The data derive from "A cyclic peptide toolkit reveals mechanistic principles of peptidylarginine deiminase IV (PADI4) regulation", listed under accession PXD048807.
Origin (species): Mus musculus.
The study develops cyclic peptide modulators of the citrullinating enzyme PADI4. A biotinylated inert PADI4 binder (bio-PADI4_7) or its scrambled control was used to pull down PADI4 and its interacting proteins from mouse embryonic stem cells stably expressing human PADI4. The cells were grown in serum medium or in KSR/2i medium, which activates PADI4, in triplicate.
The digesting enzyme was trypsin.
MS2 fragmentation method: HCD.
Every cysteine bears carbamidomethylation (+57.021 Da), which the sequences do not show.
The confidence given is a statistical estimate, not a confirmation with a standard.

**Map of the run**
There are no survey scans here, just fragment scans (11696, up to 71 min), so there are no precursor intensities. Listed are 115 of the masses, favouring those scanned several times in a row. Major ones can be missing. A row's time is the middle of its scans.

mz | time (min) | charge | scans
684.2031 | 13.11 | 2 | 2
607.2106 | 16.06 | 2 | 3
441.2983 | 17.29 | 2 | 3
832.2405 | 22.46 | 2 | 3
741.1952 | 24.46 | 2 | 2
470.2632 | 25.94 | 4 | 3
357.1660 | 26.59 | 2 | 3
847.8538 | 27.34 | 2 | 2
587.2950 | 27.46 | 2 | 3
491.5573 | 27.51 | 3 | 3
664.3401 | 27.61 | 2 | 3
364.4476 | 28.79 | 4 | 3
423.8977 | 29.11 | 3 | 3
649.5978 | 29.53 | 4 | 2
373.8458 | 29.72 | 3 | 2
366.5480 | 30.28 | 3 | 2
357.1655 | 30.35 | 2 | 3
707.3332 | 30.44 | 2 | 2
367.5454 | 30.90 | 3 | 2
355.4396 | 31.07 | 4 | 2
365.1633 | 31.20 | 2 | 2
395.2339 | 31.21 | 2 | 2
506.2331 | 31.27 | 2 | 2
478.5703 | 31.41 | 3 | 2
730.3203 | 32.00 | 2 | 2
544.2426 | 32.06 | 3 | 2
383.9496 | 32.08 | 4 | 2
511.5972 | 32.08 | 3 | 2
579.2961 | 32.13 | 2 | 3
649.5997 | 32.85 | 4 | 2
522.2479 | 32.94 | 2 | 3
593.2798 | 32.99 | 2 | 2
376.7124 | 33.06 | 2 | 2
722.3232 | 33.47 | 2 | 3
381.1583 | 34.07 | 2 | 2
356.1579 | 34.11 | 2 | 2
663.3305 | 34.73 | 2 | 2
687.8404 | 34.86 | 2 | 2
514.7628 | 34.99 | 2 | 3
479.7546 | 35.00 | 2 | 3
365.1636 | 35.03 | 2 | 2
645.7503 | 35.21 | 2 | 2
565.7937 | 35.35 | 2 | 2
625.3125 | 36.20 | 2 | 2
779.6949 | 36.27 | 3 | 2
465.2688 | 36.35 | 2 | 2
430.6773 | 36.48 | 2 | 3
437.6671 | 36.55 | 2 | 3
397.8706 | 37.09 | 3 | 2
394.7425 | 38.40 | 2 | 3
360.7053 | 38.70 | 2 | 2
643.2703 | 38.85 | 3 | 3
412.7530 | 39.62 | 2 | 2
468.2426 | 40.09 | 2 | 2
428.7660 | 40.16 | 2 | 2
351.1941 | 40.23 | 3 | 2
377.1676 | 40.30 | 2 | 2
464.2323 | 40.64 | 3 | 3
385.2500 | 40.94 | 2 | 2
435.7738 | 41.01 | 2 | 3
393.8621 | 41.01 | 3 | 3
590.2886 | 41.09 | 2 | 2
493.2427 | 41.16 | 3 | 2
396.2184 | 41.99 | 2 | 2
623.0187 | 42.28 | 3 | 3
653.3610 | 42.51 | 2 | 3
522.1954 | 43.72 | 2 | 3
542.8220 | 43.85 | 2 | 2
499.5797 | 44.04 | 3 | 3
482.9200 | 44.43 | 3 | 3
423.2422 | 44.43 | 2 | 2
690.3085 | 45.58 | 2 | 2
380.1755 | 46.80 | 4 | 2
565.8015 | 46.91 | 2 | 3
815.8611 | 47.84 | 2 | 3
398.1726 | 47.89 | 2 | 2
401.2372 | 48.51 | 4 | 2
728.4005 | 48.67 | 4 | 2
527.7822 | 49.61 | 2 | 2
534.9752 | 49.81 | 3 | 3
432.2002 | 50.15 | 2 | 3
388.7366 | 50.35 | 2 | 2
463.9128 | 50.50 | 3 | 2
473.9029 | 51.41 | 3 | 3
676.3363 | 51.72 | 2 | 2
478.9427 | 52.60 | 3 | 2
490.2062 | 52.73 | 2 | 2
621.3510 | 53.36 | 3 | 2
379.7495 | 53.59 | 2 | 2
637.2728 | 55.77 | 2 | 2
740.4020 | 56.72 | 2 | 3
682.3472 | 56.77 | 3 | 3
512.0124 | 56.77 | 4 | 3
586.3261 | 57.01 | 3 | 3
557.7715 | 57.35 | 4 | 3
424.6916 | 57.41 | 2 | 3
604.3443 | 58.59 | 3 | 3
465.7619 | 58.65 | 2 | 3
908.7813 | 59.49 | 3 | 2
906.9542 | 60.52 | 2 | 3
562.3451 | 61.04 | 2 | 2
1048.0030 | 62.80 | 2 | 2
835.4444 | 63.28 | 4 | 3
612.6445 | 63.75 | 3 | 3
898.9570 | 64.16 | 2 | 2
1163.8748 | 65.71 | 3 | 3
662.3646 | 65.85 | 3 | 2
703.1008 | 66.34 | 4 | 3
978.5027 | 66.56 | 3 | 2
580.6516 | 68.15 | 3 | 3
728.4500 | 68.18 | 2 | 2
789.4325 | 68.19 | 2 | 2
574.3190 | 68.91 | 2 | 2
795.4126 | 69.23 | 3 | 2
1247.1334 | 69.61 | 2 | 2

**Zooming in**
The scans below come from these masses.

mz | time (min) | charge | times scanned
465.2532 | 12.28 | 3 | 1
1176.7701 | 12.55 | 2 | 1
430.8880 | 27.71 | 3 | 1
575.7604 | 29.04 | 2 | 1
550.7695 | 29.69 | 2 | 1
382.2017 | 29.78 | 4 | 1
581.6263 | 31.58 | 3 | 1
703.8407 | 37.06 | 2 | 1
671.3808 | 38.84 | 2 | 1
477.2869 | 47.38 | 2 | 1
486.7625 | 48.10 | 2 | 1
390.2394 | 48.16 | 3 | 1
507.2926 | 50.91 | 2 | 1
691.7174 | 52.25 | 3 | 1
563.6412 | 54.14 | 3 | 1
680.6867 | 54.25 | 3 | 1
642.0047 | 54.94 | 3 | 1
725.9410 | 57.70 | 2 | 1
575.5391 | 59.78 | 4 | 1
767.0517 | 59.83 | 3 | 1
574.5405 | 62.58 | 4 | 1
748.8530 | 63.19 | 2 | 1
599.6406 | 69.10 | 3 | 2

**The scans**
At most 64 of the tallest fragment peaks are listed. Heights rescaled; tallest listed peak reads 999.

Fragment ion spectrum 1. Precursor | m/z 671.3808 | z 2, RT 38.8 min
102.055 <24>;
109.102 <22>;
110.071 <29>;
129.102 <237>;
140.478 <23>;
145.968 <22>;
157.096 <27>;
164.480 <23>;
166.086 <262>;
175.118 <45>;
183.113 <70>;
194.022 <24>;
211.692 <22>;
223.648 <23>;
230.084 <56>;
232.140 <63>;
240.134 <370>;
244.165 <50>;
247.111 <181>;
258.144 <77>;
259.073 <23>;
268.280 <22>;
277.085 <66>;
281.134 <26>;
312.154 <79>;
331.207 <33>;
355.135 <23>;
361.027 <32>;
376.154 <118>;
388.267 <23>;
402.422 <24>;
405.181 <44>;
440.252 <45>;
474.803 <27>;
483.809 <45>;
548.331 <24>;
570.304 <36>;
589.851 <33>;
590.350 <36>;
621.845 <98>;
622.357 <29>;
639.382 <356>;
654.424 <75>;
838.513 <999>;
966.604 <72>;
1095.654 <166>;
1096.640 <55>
Proposed peptide: VM[+15.9949]EKPSPLLVGR (confidence 99%)
Annotated peaks: y1 = 175.12; y2 = 232.14; y3 = 331.21; y6 = 654.42; y8 = 838.51; y9 = 966.60; y9^2 = 483.81; y10 = 1095.65; y10^2 = 548.33; y11^2 = 621.85; b2 = 247.11; b3 = 376.15; y9-H2O^2 = 474.80; y11-CH4SO^2 = 589.85; b2-CH4SO = 183.11; b3-CH4SO = 312.15; b4-CH4SO = 440.25; p-CH4SO^2 = 639.38; VG-CO internal = 129.10; VG internal = 157.10; EK-H2O internal = 240.13; EK internal = 258.14; M[+15.9949]E-H2O internal = 259.07; M[+15.9949]E internal = 277.09; M[+15.9949]EK internal = 405.18; imm E = 102.06; y11-CH4SO^2 13C = 590.35

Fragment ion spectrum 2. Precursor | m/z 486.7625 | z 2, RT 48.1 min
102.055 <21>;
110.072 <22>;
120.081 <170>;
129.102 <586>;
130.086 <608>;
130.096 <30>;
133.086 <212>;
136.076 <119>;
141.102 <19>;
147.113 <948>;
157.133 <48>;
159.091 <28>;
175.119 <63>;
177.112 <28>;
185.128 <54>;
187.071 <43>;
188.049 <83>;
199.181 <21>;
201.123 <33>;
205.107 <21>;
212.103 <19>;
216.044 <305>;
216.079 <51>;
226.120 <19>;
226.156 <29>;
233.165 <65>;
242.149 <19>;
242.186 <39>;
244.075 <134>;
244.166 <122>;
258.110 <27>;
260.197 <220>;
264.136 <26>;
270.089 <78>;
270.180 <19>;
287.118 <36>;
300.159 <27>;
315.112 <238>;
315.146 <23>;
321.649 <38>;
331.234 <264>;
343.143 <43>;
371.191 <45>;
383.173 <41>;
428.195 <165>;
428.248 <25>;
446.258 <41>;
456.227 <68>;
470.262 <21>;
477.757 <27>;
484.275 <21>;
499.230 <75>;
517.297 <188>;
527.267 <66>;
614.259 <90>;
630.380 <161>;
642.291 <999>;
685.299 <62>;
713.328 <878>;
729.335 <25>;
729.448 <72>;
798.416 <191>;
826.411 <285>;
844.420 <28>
Proposed peptide: no reliable match

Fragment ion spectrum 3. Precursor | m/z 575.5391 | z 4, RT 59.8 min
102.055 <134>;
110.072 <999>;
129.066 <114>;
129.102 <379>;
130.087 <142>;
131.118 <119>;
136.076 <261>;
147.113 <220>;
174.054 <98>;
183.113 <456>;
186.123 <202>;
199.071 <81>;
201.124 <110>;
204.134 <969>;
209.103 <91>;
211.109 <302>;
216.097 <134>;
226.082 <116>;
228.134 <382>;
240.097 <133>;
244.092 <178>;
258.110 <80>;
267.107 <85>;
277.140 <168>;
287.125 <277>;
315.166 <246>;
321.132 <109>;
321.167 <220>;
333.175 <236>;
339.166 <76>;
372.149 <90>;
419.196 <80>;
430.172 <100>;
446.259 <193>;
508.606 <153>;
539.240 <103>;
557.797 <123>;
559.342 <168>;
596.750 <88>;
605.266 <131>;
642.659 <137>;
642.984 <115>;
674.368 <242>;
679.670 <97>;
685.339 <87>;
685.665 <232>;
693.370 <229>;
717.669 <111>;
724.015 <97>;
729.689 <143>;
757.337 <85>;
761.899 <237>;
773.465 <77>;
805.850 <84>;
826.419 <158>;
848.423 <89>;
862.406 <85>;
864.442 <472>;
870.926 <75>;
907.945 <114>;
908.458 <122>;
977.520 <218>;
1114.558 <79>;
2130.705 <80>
Proposed peptide: LNEQYEHASIHLW[+3.9949]DLLEGK (confidence 90%)
Annotated peaks: y1 = 147.11; y2 = 204.13; y3 = 333.18; y4 = 446.26; y5 = 559.34; y6 = 674.37; y7 = 864.44; y8 = 977.52; y9^2 = 557.80; y12^2 = 693.37; y13^2 = 761.90; y14^2 = 826.42; y15^2 = 907.95; b2 = 228.13; y1-H2O = 129.10; y1-NH3 = 130.09; y2-H2O = 186.12; y3-H2O = 315.17; b2-NH3 = 211.11; b3-H2O = 339.17; SI-H2O internal = 183.11; SI internal = 201.12; HA internal = 209.10; NE-CO internal = 216.10; NE-H2O internal = 226.08; NE internal = 244.09; EH internal = 267.11; NEQ internal = 372.15; YEH internal = 430.17; imm E = 102.06; imm H = 110.07; imm Y = 136.08

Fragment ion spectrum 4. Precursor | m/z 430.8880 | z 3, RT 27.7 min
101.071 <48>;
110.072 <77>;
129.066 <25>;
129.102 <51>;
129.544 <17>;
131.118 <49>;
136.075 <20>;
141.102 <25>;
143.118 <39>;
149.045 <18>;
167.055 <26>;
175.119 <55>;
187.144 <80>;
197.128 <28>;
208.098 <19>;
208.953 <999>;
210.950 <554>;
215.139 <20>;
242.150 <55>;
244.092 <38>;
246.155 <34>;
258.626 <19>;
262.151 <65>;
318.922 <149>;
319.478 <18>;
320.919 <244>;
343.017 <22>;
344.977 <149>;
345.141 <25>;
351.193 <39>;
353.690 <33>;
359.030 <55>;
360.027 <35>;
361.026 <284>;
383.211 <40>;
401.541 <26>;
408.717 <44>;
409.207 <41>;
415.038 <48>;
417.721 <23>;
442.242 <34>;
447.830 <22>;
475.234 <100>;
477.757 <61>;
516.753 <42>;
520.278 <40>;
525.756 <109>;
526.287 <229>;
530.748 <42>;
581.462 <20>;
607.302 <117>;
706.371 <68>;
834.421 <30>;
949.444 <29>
Proposed peptide: QLEVDVSCGKR (confidence 90%)
Annotated peaks: y1 = 175.12; y5 = 607.30; y6 = 706.37; y6^2 = 353.69; b2 = 242.15; y9-NH3^2 = 516.75; a1 = 101.07

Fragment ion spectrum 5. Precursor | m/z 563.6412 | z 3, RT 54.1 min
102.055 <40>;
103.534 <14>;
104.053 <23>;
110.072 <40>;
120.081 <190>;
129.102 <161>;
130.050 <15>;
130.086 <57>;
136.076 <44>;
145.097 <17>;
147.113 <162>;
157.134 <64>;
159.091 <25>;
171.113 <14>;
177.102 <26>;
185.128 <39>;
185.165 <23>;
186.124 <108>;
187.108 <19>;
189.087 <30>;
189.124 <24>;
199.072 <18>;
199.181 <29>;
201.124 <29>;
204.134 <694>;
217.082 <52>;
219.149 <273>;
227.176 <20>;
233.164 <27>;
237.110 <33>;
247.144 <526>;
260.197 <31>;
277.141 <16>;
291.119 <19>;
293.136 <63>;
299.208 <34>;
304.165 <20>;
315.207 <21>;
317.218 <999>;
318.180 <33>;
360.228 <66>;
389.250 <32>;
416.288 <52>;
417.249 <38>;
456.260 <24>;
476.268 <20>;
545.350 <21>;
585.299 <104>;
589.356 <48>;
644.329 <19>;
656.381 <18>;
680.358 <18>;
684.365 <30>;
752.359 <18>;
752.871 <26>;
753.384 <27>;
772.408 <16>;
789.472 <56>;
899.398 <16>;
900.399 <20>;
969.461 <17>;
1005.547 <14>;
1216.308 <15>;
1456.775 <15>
Proposed peptide: REGLEVSESLLSLEK (confidence 90%)
Annotated peaks: y1 = 147.11; y4 = 476.27; y5 = 589.36; y7 = 789.47; y9 = 1005.55; b4 = 456.26; b5 = 585.30; b6 = 684.37; y1-H2O = 129.10; y1-NH3 = 130.09; b7-H2O = 753.38; b9-H2O = 969.46; imm E = 102.06

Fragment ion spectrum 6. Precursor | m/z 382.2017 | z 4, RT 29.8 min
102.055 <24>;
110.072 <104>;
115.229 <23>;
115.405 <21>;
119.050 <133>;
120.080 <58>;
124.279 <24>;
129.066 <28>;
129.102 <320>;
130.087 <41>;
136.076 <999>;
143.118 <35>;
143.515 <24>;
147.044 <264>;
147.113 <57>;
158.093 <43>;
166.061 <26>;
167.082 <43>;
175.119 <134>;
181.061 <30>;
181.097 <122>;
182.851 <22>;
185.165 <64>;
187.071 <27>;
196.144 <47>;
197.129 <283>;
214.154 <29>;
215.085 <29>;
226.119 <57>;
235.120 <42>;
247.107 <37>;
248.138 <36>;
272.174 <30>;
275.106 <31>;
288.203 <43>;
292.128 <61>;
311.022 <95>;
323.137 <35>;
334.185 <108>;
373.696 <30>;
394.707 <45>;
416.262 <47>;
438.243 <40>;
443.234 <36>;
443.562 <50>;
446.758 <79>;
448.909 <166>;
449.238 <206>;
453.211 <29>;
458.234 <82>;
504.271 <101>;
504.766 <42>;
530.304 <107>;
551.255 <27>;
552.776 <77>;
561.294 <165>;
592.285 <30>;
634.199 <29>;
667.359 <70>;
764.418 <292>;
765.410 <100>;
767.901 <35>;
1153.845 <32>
Proposed peptide: YQINDKPHNQIR (confidence 99%)
Annotated peaks: y1 = 175.12; y2 = 288.20; y3 = 416.26; y4 = 530.30; y5 = 667.36; y5^2 = 334.19; y6 = 764.42; y7^2 = 446.76; y8^2 = 504.27; y9^2 = 561.29; b2 = 292.13; y1-NH3 = 158.09; y7-NH3^2 = 438.24; y9-NH3^2 = 552.78; b2-NH3 = 275.11; PH internal = 235.12; imm H = 110.07; imm Y = 136.08

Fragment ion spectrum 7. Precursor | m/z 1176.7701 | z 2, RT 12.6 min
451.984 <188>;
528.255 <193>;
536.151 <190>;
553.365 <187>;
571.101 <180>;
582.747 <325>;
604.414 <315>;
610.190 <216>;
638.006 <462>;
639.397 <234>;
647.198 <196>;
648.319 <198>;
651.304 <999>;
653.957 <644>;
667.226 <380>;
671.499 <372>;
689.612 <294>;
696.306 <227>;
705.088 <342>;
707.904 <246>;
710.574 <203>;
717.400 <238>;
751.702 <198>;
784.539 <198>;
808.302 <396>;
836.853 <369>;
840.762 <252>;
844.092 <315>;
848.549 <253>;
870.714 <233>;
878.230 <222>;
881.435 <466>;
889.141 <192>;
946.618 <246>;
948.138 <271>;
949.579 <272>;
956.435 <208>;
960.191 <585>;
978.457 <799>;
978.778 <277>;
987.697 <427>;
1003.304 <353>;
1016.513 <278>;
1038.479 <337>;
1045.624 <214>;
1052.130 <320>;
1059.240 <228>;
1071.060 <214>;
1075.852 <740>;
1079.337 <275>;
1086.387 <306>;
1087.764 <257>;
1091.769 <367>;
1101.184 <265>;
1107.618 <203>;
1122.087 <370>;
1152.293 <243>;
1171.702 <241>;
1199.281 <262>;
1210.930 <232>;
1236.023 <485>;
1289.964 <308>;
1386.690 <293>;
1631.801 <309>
Proposed peptide: no reliable match

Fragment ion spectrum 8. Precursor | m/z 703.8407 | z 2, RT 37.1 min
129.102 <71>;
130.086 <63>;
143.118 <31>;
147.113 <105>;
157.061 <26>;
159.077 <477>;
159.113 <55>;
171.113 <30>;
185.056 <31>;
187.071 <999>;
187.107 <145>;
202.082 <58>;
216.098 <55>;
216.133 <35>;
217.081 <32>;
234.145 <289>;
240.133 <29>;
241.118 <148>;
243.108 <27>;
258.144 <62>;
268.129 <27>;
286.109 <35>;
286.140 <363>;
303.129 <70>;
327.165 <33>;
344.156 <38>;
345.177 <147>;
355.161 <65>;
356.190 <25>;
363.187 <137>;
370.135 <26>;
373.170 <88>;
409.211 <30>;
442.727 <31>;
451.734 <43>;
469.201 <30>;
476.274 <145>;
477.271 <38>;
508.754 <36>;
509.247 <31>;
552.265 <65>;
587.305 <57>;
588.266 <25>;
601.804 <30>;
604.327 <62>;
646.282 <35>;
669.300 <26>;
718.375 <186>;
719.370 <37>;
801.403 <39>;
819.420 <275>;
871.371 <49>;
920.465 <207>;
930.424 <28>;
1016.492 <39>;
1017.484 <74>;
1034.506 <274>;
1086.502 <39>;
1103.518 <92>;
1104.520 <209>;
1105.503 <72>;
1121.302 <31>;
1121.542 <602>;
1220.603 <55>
Proposed peptide: DAVSNTTNQLESK (confidence 99%)
Annotated peaks: y1 = 147.11; y2 = 234.15; y3 = 363.19; y4 = 476.27; y5 = 604.33; y6 = 718.38; y7 = 819.42; y8 = 920.47; y9 = 1034.51; y10 = 1121.54; y11 = 1220.60; b2 = 187.07; b3 = 286.14; b4 = 373.17; b6 = 588.27; y1-H2O = 129.10; y1-NH3 = 130.09; y2-H2O = 216.13; y3-H2O = 345.18; y5-NH3 = 587.31; y7-H2O = 801.40; y8-H2O^2 = 451.73; y9-H2O = 1016.49; y9-NH3 = 1017.48; y9-H2O^2 = 508.75; y9-NH3^2 = 509.25; y10-H2O = 1103.52; y10-NH3 = 1104.52; y10-H2O^2 = 552.27; y11-H2O^2 = 601.80; b3-H2O = 268.13; b4-H2O = 355.16; b5-H2O = 469.20; a2 = 159.08; a3 = 258.14; AV-CO internal = 143.12; VS-CO internal = 159.11; AV internal = 171.11; VS internal = 187.11; SN internal = 202.08; NT internal = 216.10; ES internal = 217.08; NQ internal = 243.11; SNT internal = 303.13; TNQ internal = 344.16; NQL internal = 356.19

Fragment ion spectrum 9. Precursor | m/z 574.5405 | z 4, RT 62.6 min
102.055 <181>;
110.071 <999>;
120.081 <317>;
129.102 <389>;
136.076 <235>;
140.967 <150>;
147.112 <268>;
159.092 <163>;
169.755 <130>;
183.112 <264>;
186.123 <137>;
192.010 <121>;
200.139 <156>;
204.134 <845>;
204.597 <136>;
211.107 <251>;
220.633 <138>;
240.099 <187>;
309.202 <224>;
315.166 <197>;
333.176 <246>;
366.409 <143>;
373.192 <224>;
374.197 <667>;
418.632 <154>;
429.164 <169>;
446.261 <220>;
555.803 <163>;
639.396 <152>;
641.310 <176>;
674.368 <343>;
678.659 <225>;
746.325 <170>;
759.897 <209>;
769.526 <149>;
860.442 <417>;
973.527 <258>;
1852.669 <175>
Relative to scan 3, this peptide measures about 3.99 Da lighter. The peaks in common include that scan's y1, y2, y3, y4 and y6. Moved by the same mass, divided by the ion's charge: that scan's y7 to 860.44, y8 to 973.53, y9^2 to 555.80, y13^2 to 759.90.
Proposed peptide: LNEQYEHASIHLWDLLEGK (confidence 99%)
Annotated peaks: y1 = 147.11; y2 = 204.13; y3 = 333.18; y4 = 446.26; y6 = 674.37; y7 = 860.44; y8 = 973.53; y9^2 = 555.80; y13^2 = 759.90; y1-H2O = 129.10; y2-H2O = 186.12; y3-H2O = 315.17; b2-NH3 = 211.11; a2 = 200.14; imm E = 102.06; imm H = 110.07; imm Y = 136.08; imm W = 159.09

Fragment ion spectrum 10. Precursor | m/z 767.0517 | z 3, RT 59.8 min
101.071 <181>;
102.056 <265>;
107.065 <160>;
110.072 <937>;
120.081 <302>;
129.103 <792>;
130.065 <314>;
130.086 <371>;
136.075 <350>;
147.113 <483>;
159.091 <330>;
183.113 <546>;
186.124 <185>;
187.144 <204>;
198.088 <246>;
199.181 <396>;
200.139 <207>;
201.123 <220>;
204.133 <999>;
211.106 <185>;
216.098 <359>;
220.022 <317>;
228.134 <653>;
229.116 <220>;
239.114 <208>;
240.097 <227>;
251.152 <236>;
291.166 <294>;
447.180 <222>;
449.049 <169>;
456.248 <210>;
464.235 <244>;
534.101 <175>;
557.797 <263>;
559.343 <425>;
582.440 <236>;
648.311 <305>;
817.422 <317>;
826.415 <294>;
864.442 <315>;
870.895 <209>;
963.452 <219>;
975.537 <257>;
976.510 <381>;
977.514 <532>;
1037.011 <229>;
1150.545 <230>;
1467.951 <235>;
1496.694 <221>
Proposed peptide: LNEQYEHASIHLW[+3.9949]DLLEGK (confidence 40%)
Annotated peaks: y1 = 147.11; y2 = 204.13; y5 = 559.34; y7 = 864.44; y8 = 977.51; y9^2 = 557.80; y14^2 = 826.42; b2 = 228.13; b5 = 648.31; b14^2 = 870.90; y1-H2O = 129.10; y1-NH3 = 130.09; y2-H2O = 186.12; y14-H2O^2 = 817.42; b2-NH3 = 211.11; a2 = 200.14; SI-H2O internal = 183.11; SI internal = 201.12; DL internal = 229.12; imm Q = 101.07; imm E = 102.06; imm H = 110.07; imm Y = 136.08; imm W = 159.09

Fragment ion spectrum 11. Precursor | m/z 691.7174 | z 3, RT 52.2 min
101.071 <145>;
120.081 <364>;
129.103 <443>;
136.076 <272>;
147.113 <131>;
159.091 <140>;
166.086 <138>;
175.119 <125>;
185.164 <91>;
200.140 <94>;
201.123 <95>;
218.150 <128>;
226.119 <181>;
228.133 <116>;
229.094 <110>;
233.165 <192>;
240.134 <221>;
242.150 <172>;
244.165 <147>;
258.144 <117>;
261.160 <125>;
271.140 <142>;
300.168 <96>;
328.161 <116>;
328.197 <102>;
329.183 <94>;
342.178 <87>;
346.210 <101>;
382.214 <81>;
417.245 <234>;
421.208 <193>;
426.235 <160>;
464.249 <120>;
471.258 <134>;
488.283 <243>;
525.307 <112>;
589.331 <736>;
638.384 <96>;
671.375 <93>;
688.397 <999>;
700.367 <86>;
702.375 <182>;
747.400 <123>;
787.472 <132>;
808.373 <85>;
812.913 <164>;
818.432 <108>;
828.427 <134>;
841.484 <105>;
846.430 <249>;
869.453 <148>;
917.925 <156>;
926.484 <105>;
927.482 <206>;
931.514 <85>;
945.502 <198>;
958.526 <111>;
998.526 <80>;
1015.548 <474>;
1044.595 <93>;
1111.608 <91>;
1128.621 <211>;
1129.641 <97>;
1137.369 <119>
Proposed peptide: EKYPSLQVIGGNVVTAAQAK (confidence 99%)
Annotated peaks: y1 = 147.11; y2 = 218.15; y3 = 346.21; y4 = 417.25; y5 = 488.28; y6 = 589.33; y7 = 688.40; y8 = 787.47; y10 = 958.53; y11 = 1015.55; b2 = 258.14; b3 = 421.21; b7 = 846.43; b8 = 945.50; y1-H2O = 129.10; y2-H2O = 200.14; y2-NH3 = 201.12; y3-H2O = 328.20; y3-NH3 = 329.18; y5-NH3 = 471.26; y7-NH3 = 671.38; y11-NH3 = 998.53; y12-NH3 = 1111.61; b2-H2O = 240.13; b6-H2O = 700.37; b7-H2O = 828.43; b8-H2O = 927.48; b8-H2O^2 = 464.25; QV internal = 228.13; GGN internal = 229.09; LQ internal = 242.15; GNV internal = 271.14; GGNV internal = 328.16; IGGN internal = 342.18; PSLQ internal = 426.24; PSLQVI internal = 638.38; imm Q = 101.07; imm Y = 136.08

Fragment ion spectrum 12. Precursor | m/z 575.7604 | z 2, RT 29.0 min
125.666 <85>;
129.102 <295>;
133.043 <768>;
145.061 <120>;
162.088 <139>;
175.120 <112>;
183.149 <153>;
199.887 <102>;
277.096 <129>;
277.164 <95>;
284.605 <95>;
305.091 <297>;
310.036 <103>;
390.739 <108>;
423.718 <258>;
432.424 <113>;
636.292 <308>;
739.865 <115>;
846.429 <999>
Proposed peptide: SGCPLSAESSR (confidence 90%)
Annotated peaks: y1 = 175.12; y6 = 636.29; y8 = 846.43; y8^2 = 423.72; b2 = 145.06; b3 = 305.09; a3 = 277.10; imm C(cam) = 133.04

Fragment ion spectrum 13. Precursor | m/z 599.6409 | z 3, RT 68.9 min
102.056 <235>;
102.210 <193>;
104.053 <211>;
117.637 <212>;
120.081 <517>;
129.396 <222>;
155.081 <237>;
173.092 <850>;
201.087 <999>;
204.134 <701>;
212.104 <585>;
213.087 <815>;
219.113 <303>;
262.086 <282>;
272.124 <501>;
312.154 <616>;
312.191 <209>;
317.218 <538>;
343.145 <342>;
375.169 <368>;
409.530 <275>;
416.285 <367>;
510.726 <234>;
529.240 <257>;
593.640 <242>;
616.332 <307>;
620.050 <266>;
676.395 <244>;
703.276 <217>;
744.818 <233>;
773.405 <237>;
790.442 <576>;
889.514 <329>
Proposed peptide: AQ[+0.9840]AFFPNMVNM[+15.9949]LVLGK (confidence 85%)
Annotated peaks: y2 = 204.13; y3 = 317.22; y4 = 416.29; y7 = 790.44; y8 = 889.51; y11^2 = 616.33; b2 = 201.09; b3 = 272.12; a2 = 173.09; p-H2O^3 = 593.64; PN internal = 212.10; AF internal = 219.11; NM[+15.9949] internal = 262.09; PNM internal = 343.15; NM[+15.9949]L internal = 375.17; imm M = 104.05; imm F = 120.08

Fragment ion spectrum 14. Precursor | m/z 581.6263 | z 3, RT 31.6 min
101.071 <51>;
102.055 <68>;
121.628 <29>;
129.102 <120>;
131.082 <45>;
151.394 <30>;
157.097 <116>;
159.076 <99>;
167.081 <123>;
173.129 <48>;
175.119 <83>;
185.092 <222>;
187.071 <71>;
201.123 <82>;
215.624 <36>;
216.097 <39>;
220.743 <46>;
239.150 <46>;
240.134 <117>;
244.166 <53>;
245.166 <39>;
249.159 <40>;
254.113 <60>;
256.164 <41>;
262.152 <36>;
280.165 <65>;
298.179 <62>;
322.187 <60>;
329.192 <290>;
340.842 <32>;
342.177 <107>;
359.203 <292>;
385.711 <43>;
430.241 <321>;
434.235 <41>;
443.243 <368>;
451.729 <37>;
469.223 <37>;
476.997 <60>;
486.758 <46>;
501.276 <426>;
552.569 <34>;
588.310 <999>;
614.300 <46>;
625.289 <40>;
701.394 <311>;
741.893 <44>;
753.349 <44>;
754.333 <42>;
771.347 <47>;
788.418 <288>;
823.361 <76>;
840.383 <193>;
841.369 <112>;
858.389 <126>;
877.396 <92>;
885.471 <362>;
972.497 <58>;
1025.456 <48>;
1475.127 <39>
Proposed peptide: QKEGAEGASPSLSAAPSR (confidence 99%)
Annotated peaks: y1 = 175.12; y2 = 262.15; y3 = 359.20; y4 = 430.24; y4^2 = 215.62; y5 = 501.28; y6 = 588.31; y7 = 701.39; y8 = 788.42; y9 = 885.47; y9^2 = 443.24; y10 = 972.50; y10^2 = 486.76; b9 = 858.39; y3-NH3 = 342.18; y8-H2O^2 = 385.71; y9-H2O^2 = 434.24; b2-H2O = 239.15; b2-NH3 = 240.13; b3-NH3^2 = 185.09; b6-H2O = 625.29; b8-H2O = 753.35; b8-NH3 = 754.33; b9-H2O = 840.38; b9-NH3 = 841.37; b10-H2O^2 = 469.22; b11-NH3 = 1025.46; a1 = 101.07; AS-CO internal = 131.08; AS internal = 159.08; SL-CO internal = 173.13; EG internal = 187.07; SL internal = 201.12; GAS internal = 216.10; imm E = 102.06

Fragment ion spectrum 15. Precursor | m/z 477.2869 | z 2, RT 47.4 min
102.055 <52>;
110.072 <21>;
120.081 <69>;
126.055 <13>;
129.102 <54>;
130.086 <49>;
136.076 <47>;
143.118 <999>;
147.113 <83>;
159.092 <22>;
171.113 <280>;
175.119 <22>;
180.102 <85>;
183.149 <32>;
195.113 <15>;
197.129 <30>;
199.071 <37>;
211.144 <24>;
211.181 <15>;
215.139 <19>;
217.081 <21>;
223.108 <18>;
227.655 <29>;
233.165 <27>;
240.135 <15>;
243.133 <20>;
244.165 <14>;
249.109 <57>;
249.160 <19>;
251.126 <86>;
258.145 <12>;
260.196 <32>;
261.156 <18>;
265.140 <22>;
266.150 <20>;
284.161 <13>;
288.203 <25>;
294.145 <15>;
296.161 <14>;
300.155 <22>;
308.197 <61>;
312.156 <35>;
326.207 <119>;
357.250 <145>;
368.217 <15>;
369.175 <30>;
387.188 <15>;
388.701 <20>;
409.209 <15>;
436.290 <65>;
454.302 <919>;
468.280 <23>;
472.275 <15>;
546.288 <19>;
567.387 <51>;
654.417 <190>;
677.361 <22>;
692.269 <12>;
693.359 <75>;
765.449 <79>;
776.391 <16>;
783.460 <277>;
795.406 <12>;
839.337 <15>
Proposed peptide: GLESLPPLK (confidence 99%)
Annotated peaks: y1 = 147.11; y2 = 260.20; y3 = 357.25; y4 = 454.30; y4^2 = 227.66; y5 = 567.39; y6 = 654.42; y7 = 783.46; b2 = 171.11; b3 = 300.16; b4 = 387.19; y1-H2O = 129.10; y1-NH3 = 130.09; y4-H2O = 436.29; y7-H2O = 765.45; b4-H2O = 369.18; a2 = 143.12; p-H2O^2 = 468.28; LP-CO internal = 183.15; PP internal = 195.11; ES-H2O internal = 199.07; LP internal = 211.14; LE-CO internal = 215.14; ES internal = 217.08; LE internal = 243.13; LPP internal = 308.20; imm E = 102.06

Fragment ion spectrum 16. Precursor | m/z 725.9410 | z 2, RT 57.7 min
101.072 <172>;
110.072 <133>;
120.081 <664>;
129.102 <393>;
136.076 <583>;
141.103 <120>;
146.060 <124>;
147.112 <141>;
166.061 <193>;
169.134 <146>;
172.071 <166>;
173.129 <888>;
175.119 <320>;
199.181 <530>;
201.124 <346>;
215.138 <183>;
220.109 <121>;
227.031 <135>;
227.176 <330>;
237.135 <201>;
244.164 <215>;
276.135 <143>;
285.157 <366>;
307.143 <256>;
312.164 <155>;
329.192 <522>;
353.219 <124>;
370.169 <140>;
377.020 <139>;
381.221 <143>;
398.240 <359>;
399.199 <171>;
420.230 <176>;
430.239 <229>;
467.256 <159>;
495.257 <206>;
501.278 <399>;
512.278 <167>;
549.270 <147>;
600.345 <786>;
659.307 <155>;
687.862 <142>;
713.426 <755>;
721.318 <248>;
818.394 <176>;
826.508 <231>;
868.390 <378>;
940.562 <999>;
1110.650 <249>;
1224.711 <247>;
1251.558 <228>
Proposed peptide: LLNGINIIVATPGR (confidence 99%)
Annotated peaks: y1 = 175.12; y3 = 329.19; y4 = 430.24; y5 = 501.28; y6 = 600.35; y7 = 713.43; y8 = 826.51; y9 = 940.56; y11 = 1110.65; y12 = 1224.71; b2 = 227.18; b4 = 398.24; y3-NH3 = 312.16; a2 = 199.18; NG internal = 172.07; LNG internal = 285.16; NGIN internal = 399.20

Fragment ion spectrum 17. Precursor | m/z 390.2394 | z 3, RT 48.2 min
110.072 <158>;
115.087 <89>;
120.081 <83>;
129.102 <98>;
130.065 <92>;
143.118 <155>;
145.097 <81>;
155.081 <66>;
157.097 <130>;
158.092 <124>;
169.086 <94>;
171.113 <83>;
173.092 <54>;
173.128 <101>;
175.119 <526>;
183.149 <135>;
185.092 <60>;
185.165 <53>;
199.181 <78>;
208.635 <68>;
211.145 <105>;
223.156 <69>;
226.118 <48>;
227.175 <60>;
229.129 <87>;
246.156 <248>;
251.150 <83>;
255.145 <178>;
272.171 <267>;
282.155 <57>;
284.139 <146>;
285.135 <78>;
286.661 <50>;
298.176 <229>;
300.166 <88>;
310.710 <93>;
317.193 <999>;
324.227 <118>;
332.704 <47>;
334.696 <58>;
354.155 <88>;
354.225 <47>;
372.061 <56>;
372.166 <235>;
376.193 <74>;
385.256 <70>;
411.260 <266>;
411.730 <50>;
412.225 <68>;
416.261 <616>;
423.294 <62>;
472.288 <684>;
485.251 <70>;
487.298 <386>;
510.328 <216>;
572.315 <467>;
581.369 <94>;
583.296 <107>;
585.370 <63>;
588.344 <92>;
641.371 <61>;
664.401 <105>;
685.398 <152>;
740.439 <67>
Proposed peptide: SPILVATAVAAR (confidence 99%)
Annotated peaks: y1 = 175.12; y2 = 246.16; y3 = 317.19; y4 = 416.26; y4^2 = 208.64; y5 = 487.30; y6 = 588.34; b2 = 185.09; b3 = 298.18; b4 = 411.26; b5 = 510.33; b6 = 581.37; y1-NH3 = 158.09; y2-NH3 = 229.13; y3-NH3 = 300.17; y7-H2O = 641.37; y8-H2O = 740.44; b7-H2O = 664.40; a2 = 157.10; VA-CO internal = 143.12; AT-CO internal = 145.10; AT-H2O internal = 155.08; VA internal = 171.11; AT internal = 173.09; PI-CO internal = 183.15; IL-CO internal = 199.18; PI internal = 211.15; IL internal = 227.18; PIL internal = 324.23; PILV internal = 423.29
Likely interfering peptide: GNKPWISLPR [z=3] - y2 = 272.17; y3 = 385.26; y4 = 472.29; b5 = 583.30; y5 = 585.37

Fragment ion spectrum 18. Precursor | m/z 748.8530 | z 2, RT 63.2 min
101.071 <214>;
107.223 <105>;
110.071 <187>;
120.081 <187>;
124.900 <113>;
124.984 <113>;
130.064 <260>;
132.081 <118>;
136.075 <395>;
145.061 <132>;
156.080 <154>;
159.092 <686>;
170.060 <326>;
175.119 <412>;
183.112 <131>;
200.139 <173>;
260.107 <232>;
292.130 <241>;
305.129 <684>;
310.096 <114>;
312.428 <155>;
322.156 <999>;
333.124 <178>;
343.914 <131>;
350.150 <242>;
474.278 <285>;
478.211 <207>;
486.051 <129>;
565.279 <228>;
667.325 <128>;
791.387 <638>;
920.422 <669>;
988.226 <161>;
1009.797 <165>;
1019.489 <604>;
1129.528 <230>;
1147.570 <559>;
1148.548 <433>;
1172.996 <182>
Proposed peptide: WYQVEGMEWLR (confidence 99%)
Annotated peaks: y1 = 175.12; y3 = 474.28; y6 = 791.39; y7 = 920.42; y8 = 1019.49; y9 = 1147.57; b2 = 350.15; b3 = 478.21; y9-H2O = 1129.53; y9-H2O^2 = 565.28; a2 = 322.16; YQ internal = 292.13; imm Q = 101.07; imm Y = 136.08; imm W = 159.09

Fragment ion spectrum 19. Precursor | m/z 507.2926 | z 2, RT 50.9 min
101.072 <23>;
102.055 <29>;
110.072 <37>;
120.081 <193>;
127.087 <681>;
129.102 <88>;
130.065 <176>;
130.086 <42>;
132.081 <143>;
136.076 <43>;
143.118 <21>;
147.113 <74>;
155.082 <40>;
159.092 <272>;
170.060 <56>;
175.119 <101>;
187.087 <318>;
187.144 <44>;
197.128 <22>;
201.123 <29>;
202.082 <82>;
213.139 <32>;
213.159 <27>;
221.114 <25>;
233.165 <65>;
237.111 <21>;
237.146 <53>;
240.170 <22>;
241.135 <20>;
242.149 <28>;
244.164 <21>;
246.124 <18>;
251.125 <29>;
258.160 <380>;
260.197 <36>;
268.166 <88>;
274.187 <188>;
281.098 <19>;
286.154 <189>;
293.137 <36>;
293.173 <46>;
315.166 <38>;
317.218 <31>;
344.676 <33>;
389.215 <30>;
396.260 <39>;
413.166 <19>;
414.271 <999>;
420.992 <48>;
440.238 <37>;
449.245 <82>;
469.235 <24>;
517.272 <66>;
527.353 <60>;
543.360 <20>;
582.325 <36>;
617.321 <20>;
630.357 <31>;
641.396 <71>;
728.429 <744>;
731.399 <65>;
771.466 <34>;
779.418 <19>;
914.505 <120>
Proposed peptide: VWSNIPGLK (confidence 99%)
Annotated peaks: y1 = 147.11; y2 = 260.20; y3 = 317.22; y4 = 414.27; y5 = 527.35; y6 = 641.40; y7 = 728.43; y8 = 914.51; b2 = 286.15; y1-H2O = 129.10; y1-NH3 = 130.09; y4-H2O = 396.26; y8-NH3^2 = 449.25; a2 = 258.16; PG-CO internal = 127.09; PG internal = 155.08; SN internal = 202.08; IPG internal = 268.17; SNI internal = 315.17; imm W = 159.09

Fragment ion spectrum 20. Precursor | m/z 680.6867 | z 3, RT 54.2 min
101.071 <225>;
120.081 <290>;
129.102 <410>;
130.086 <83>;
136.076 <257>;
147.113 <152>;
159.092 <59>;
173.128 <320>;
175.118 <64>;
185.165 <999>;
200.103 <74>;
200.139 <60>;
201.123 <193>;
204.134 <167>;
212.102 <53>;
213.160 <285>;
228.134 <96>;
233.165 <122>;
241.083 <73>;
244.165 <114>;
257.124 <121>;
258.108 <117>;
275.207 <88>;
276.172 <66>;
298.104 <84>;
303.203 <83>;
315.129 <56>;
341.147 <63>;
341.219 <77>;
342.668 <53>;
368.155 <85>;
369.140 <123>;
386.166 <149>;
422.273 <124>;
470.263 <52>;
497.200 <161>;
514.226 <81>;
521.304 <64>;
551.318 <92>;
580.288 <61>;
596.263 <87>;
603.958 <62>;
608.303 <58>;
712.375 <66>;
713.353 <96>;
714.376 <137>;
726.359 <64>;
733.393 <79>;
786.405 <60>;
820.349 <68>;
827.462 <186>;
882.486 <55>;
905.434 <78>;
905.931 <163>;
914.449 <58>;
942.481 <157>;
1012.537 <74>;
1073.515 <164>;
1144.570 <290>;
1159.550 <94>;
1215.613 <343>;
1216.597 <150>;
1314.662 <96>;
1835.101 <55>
Proposed peptide: LVQEGAQVAAMDLYEFKK (confidence 99%)
Annotated peaks: y1 = 147.11; y2 = 275.21; y3 = 422.27; y4 = 551.32; y5 = 714.38; y6 = 827.46; y7 = 942.48; y8 = 1073.52; y9 = 1144.57; y10 = 1215.61; y10^2 = 608.30; y11 = 1314.66; y16^2 = 914.45; b2 = 213.16; b3 = 341.22; b4 = 470.26; y1-H2O = 129.10; y1-NH3 = 130.09; y12-NH3^2 = 713.35; y16-H2O^2 = 905.43; y16-NH3^2 = 905.93; a2 = 185.17; AQ internal = 200.10; VQ-CO internal = 200.14; VQ internal = 228.13; GAQ internal = 257.12; QE internal = 258.11; FK internal = 276.17; QEG internal = 315.13; QEGA internal = 386.17; imm Q = 101.07; imm F = 120.08; imm Y = 136.08

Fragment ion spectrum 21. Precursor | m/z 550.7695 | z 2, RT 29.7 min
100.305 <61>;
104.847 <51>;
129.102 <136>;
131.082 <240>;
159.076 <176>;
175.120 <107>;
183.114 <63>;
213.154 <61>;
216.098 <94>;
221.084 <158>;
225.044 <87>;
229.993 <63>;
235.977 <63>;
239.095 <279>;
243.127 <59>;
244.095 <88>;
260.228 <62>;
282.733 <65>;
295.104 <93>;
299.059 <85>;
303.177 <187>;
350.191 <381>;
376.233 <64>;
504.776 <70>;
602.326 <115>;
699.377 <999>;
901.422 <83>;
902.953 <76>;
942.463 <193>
Proposed peptide: SAGGEPGLEAGR (confidence 90%) or SAENPPSGSVR (confidence 5%)
Annotated peaks, assuming the first: y1 = 175.12; y3 = 303.18; y6 = 602.33; y7 = 699.38; y7^2 = 350.19; y10 = 942.46; b2 = 159.08; b3 = 216.10; a2 = 131.08

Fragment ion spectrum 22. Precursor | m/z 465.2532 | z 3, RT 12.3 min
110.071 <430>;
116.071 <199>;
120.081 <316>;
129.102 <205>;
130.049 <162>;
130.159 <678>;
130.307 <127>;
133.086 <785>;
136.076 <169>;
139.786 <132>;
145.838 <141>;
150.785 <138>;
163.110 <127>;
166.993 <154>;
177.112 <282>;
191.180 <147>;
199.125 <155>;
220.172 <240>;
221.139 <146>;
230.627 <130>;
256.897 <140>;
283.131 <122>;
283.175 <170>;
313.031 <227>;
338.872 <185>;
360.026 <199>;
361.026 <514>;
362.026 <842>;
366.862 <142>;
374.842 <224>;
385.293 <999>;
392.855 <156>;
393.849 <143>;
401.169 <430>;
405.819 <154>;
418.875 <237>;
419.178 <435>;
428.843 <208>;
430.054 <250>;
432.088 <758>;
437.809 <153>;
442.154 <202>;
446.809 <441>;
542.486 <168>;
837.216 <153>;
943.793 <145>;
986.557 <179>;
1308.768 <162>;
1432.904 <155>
Proposed peptide: unidentified

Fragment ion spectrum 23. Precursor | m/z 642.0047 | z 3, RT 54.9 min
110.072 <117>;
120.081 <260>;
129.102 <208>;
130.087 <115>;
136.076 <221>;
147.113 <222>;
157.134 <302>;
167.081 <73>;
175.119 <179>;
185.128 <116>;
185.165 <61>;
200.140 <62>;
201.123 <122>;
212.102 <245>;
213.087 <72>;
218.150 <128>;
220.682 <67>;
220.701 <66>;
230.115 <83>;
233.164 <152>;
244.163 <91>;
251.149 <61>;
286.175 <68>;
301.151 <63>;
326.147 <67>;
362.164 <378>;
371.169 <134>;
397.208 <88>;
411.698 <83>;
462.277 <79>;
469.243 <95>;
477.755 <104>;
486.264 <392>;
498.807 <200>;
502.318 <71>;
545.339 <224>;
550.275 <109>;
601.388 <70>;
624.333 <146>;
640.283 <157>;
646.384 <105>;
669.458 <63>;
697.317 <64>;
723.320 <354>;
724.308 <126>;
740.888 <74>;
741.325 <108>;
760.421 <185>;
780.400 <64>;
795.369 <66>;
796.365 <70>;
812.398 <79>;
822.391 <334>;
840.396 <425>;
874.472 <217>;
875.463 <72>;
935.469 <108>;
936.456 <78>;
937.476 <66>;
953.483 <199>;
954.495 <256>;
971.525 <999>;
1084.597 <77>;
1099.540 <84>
Proposed peptide: HGW[+31.9898]NLTVLPNNTGSILR (confidence 85%)
Annotated peaks: y1 = 175.12; y5 = 545.34; y6 = 646.38; y7 = 760.42; y8 = 874.47; y9 = 971.53; y9^2 = 486.26; y10 = 1084.60; b5 = 640.28; b6 = 741.33; b6^2 = 371.17; b7 = 840.40; b8 = 953.48; y9-NH3 = 954.50; y9-NH3^2 = 477.76; b6-H2O = 723.32; b6-NH3 = 724.31; b6-H2O^2 = 362.16; b7-H2O = 822.39; b7-H2O^2 = 411.70; b8-H2O = 935.47; b8-NH3 = 936.46; a7 = 812.40; TV internal = 201.12; PN internal = 212.10; PNN internal = 326.15; imm H = 110.07

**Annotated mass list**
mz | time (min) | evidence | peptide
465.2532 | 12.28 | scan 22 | unassigned
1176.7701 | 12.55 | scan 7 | unassigned
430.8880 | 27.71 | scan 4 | QLEVDVSCGKR
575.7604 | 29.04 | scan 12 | SGCPLSAESSR
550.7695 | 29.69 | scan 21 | SAGGEPGLEAGR
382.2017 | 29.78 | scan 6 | YQINDKPHNQIR
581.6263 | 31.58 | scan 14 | QKEGAEGASPSLSAAPSR
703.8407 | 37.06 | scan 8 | DAVSNTTNQLESK
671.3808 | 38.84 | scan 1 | VM[+15.9949]EKPSPLLVGR
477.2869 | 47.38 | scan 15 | GLESLPPLK
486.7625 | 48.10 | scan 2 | unassigned
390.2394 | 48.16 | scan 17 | SPILVATAVAAR
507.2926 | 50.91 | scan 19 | VWSNIPGLK
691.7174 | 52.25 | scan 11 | EKYPSLQVIGGNVVTAAQAK
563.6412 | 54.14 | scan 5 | REGLEVSESLLSLEK
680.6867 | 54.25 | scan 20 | LVQEGAQVAAMDLYEFKK
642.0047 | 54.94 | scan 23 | HGW[+31.9898]NLTVLPNNTGSILR
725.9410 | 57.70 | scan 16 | LLNGINIIVATPGR
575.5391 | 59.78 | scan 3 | LNEQYEHASIHLW[+3.9949]DLLEGK
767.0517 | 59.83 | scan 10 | LNEQYEHASIHLW[+3.9949]DLLEGK (only a guess)
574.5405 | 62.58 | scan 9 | LNEQYEHASIHLWDLLEGK
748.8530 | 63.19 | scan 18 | WYQVEGMEWLR
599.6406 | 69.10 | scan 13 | AQ[+0.9840]AFFPNMVNM[+15.9949]LVLGK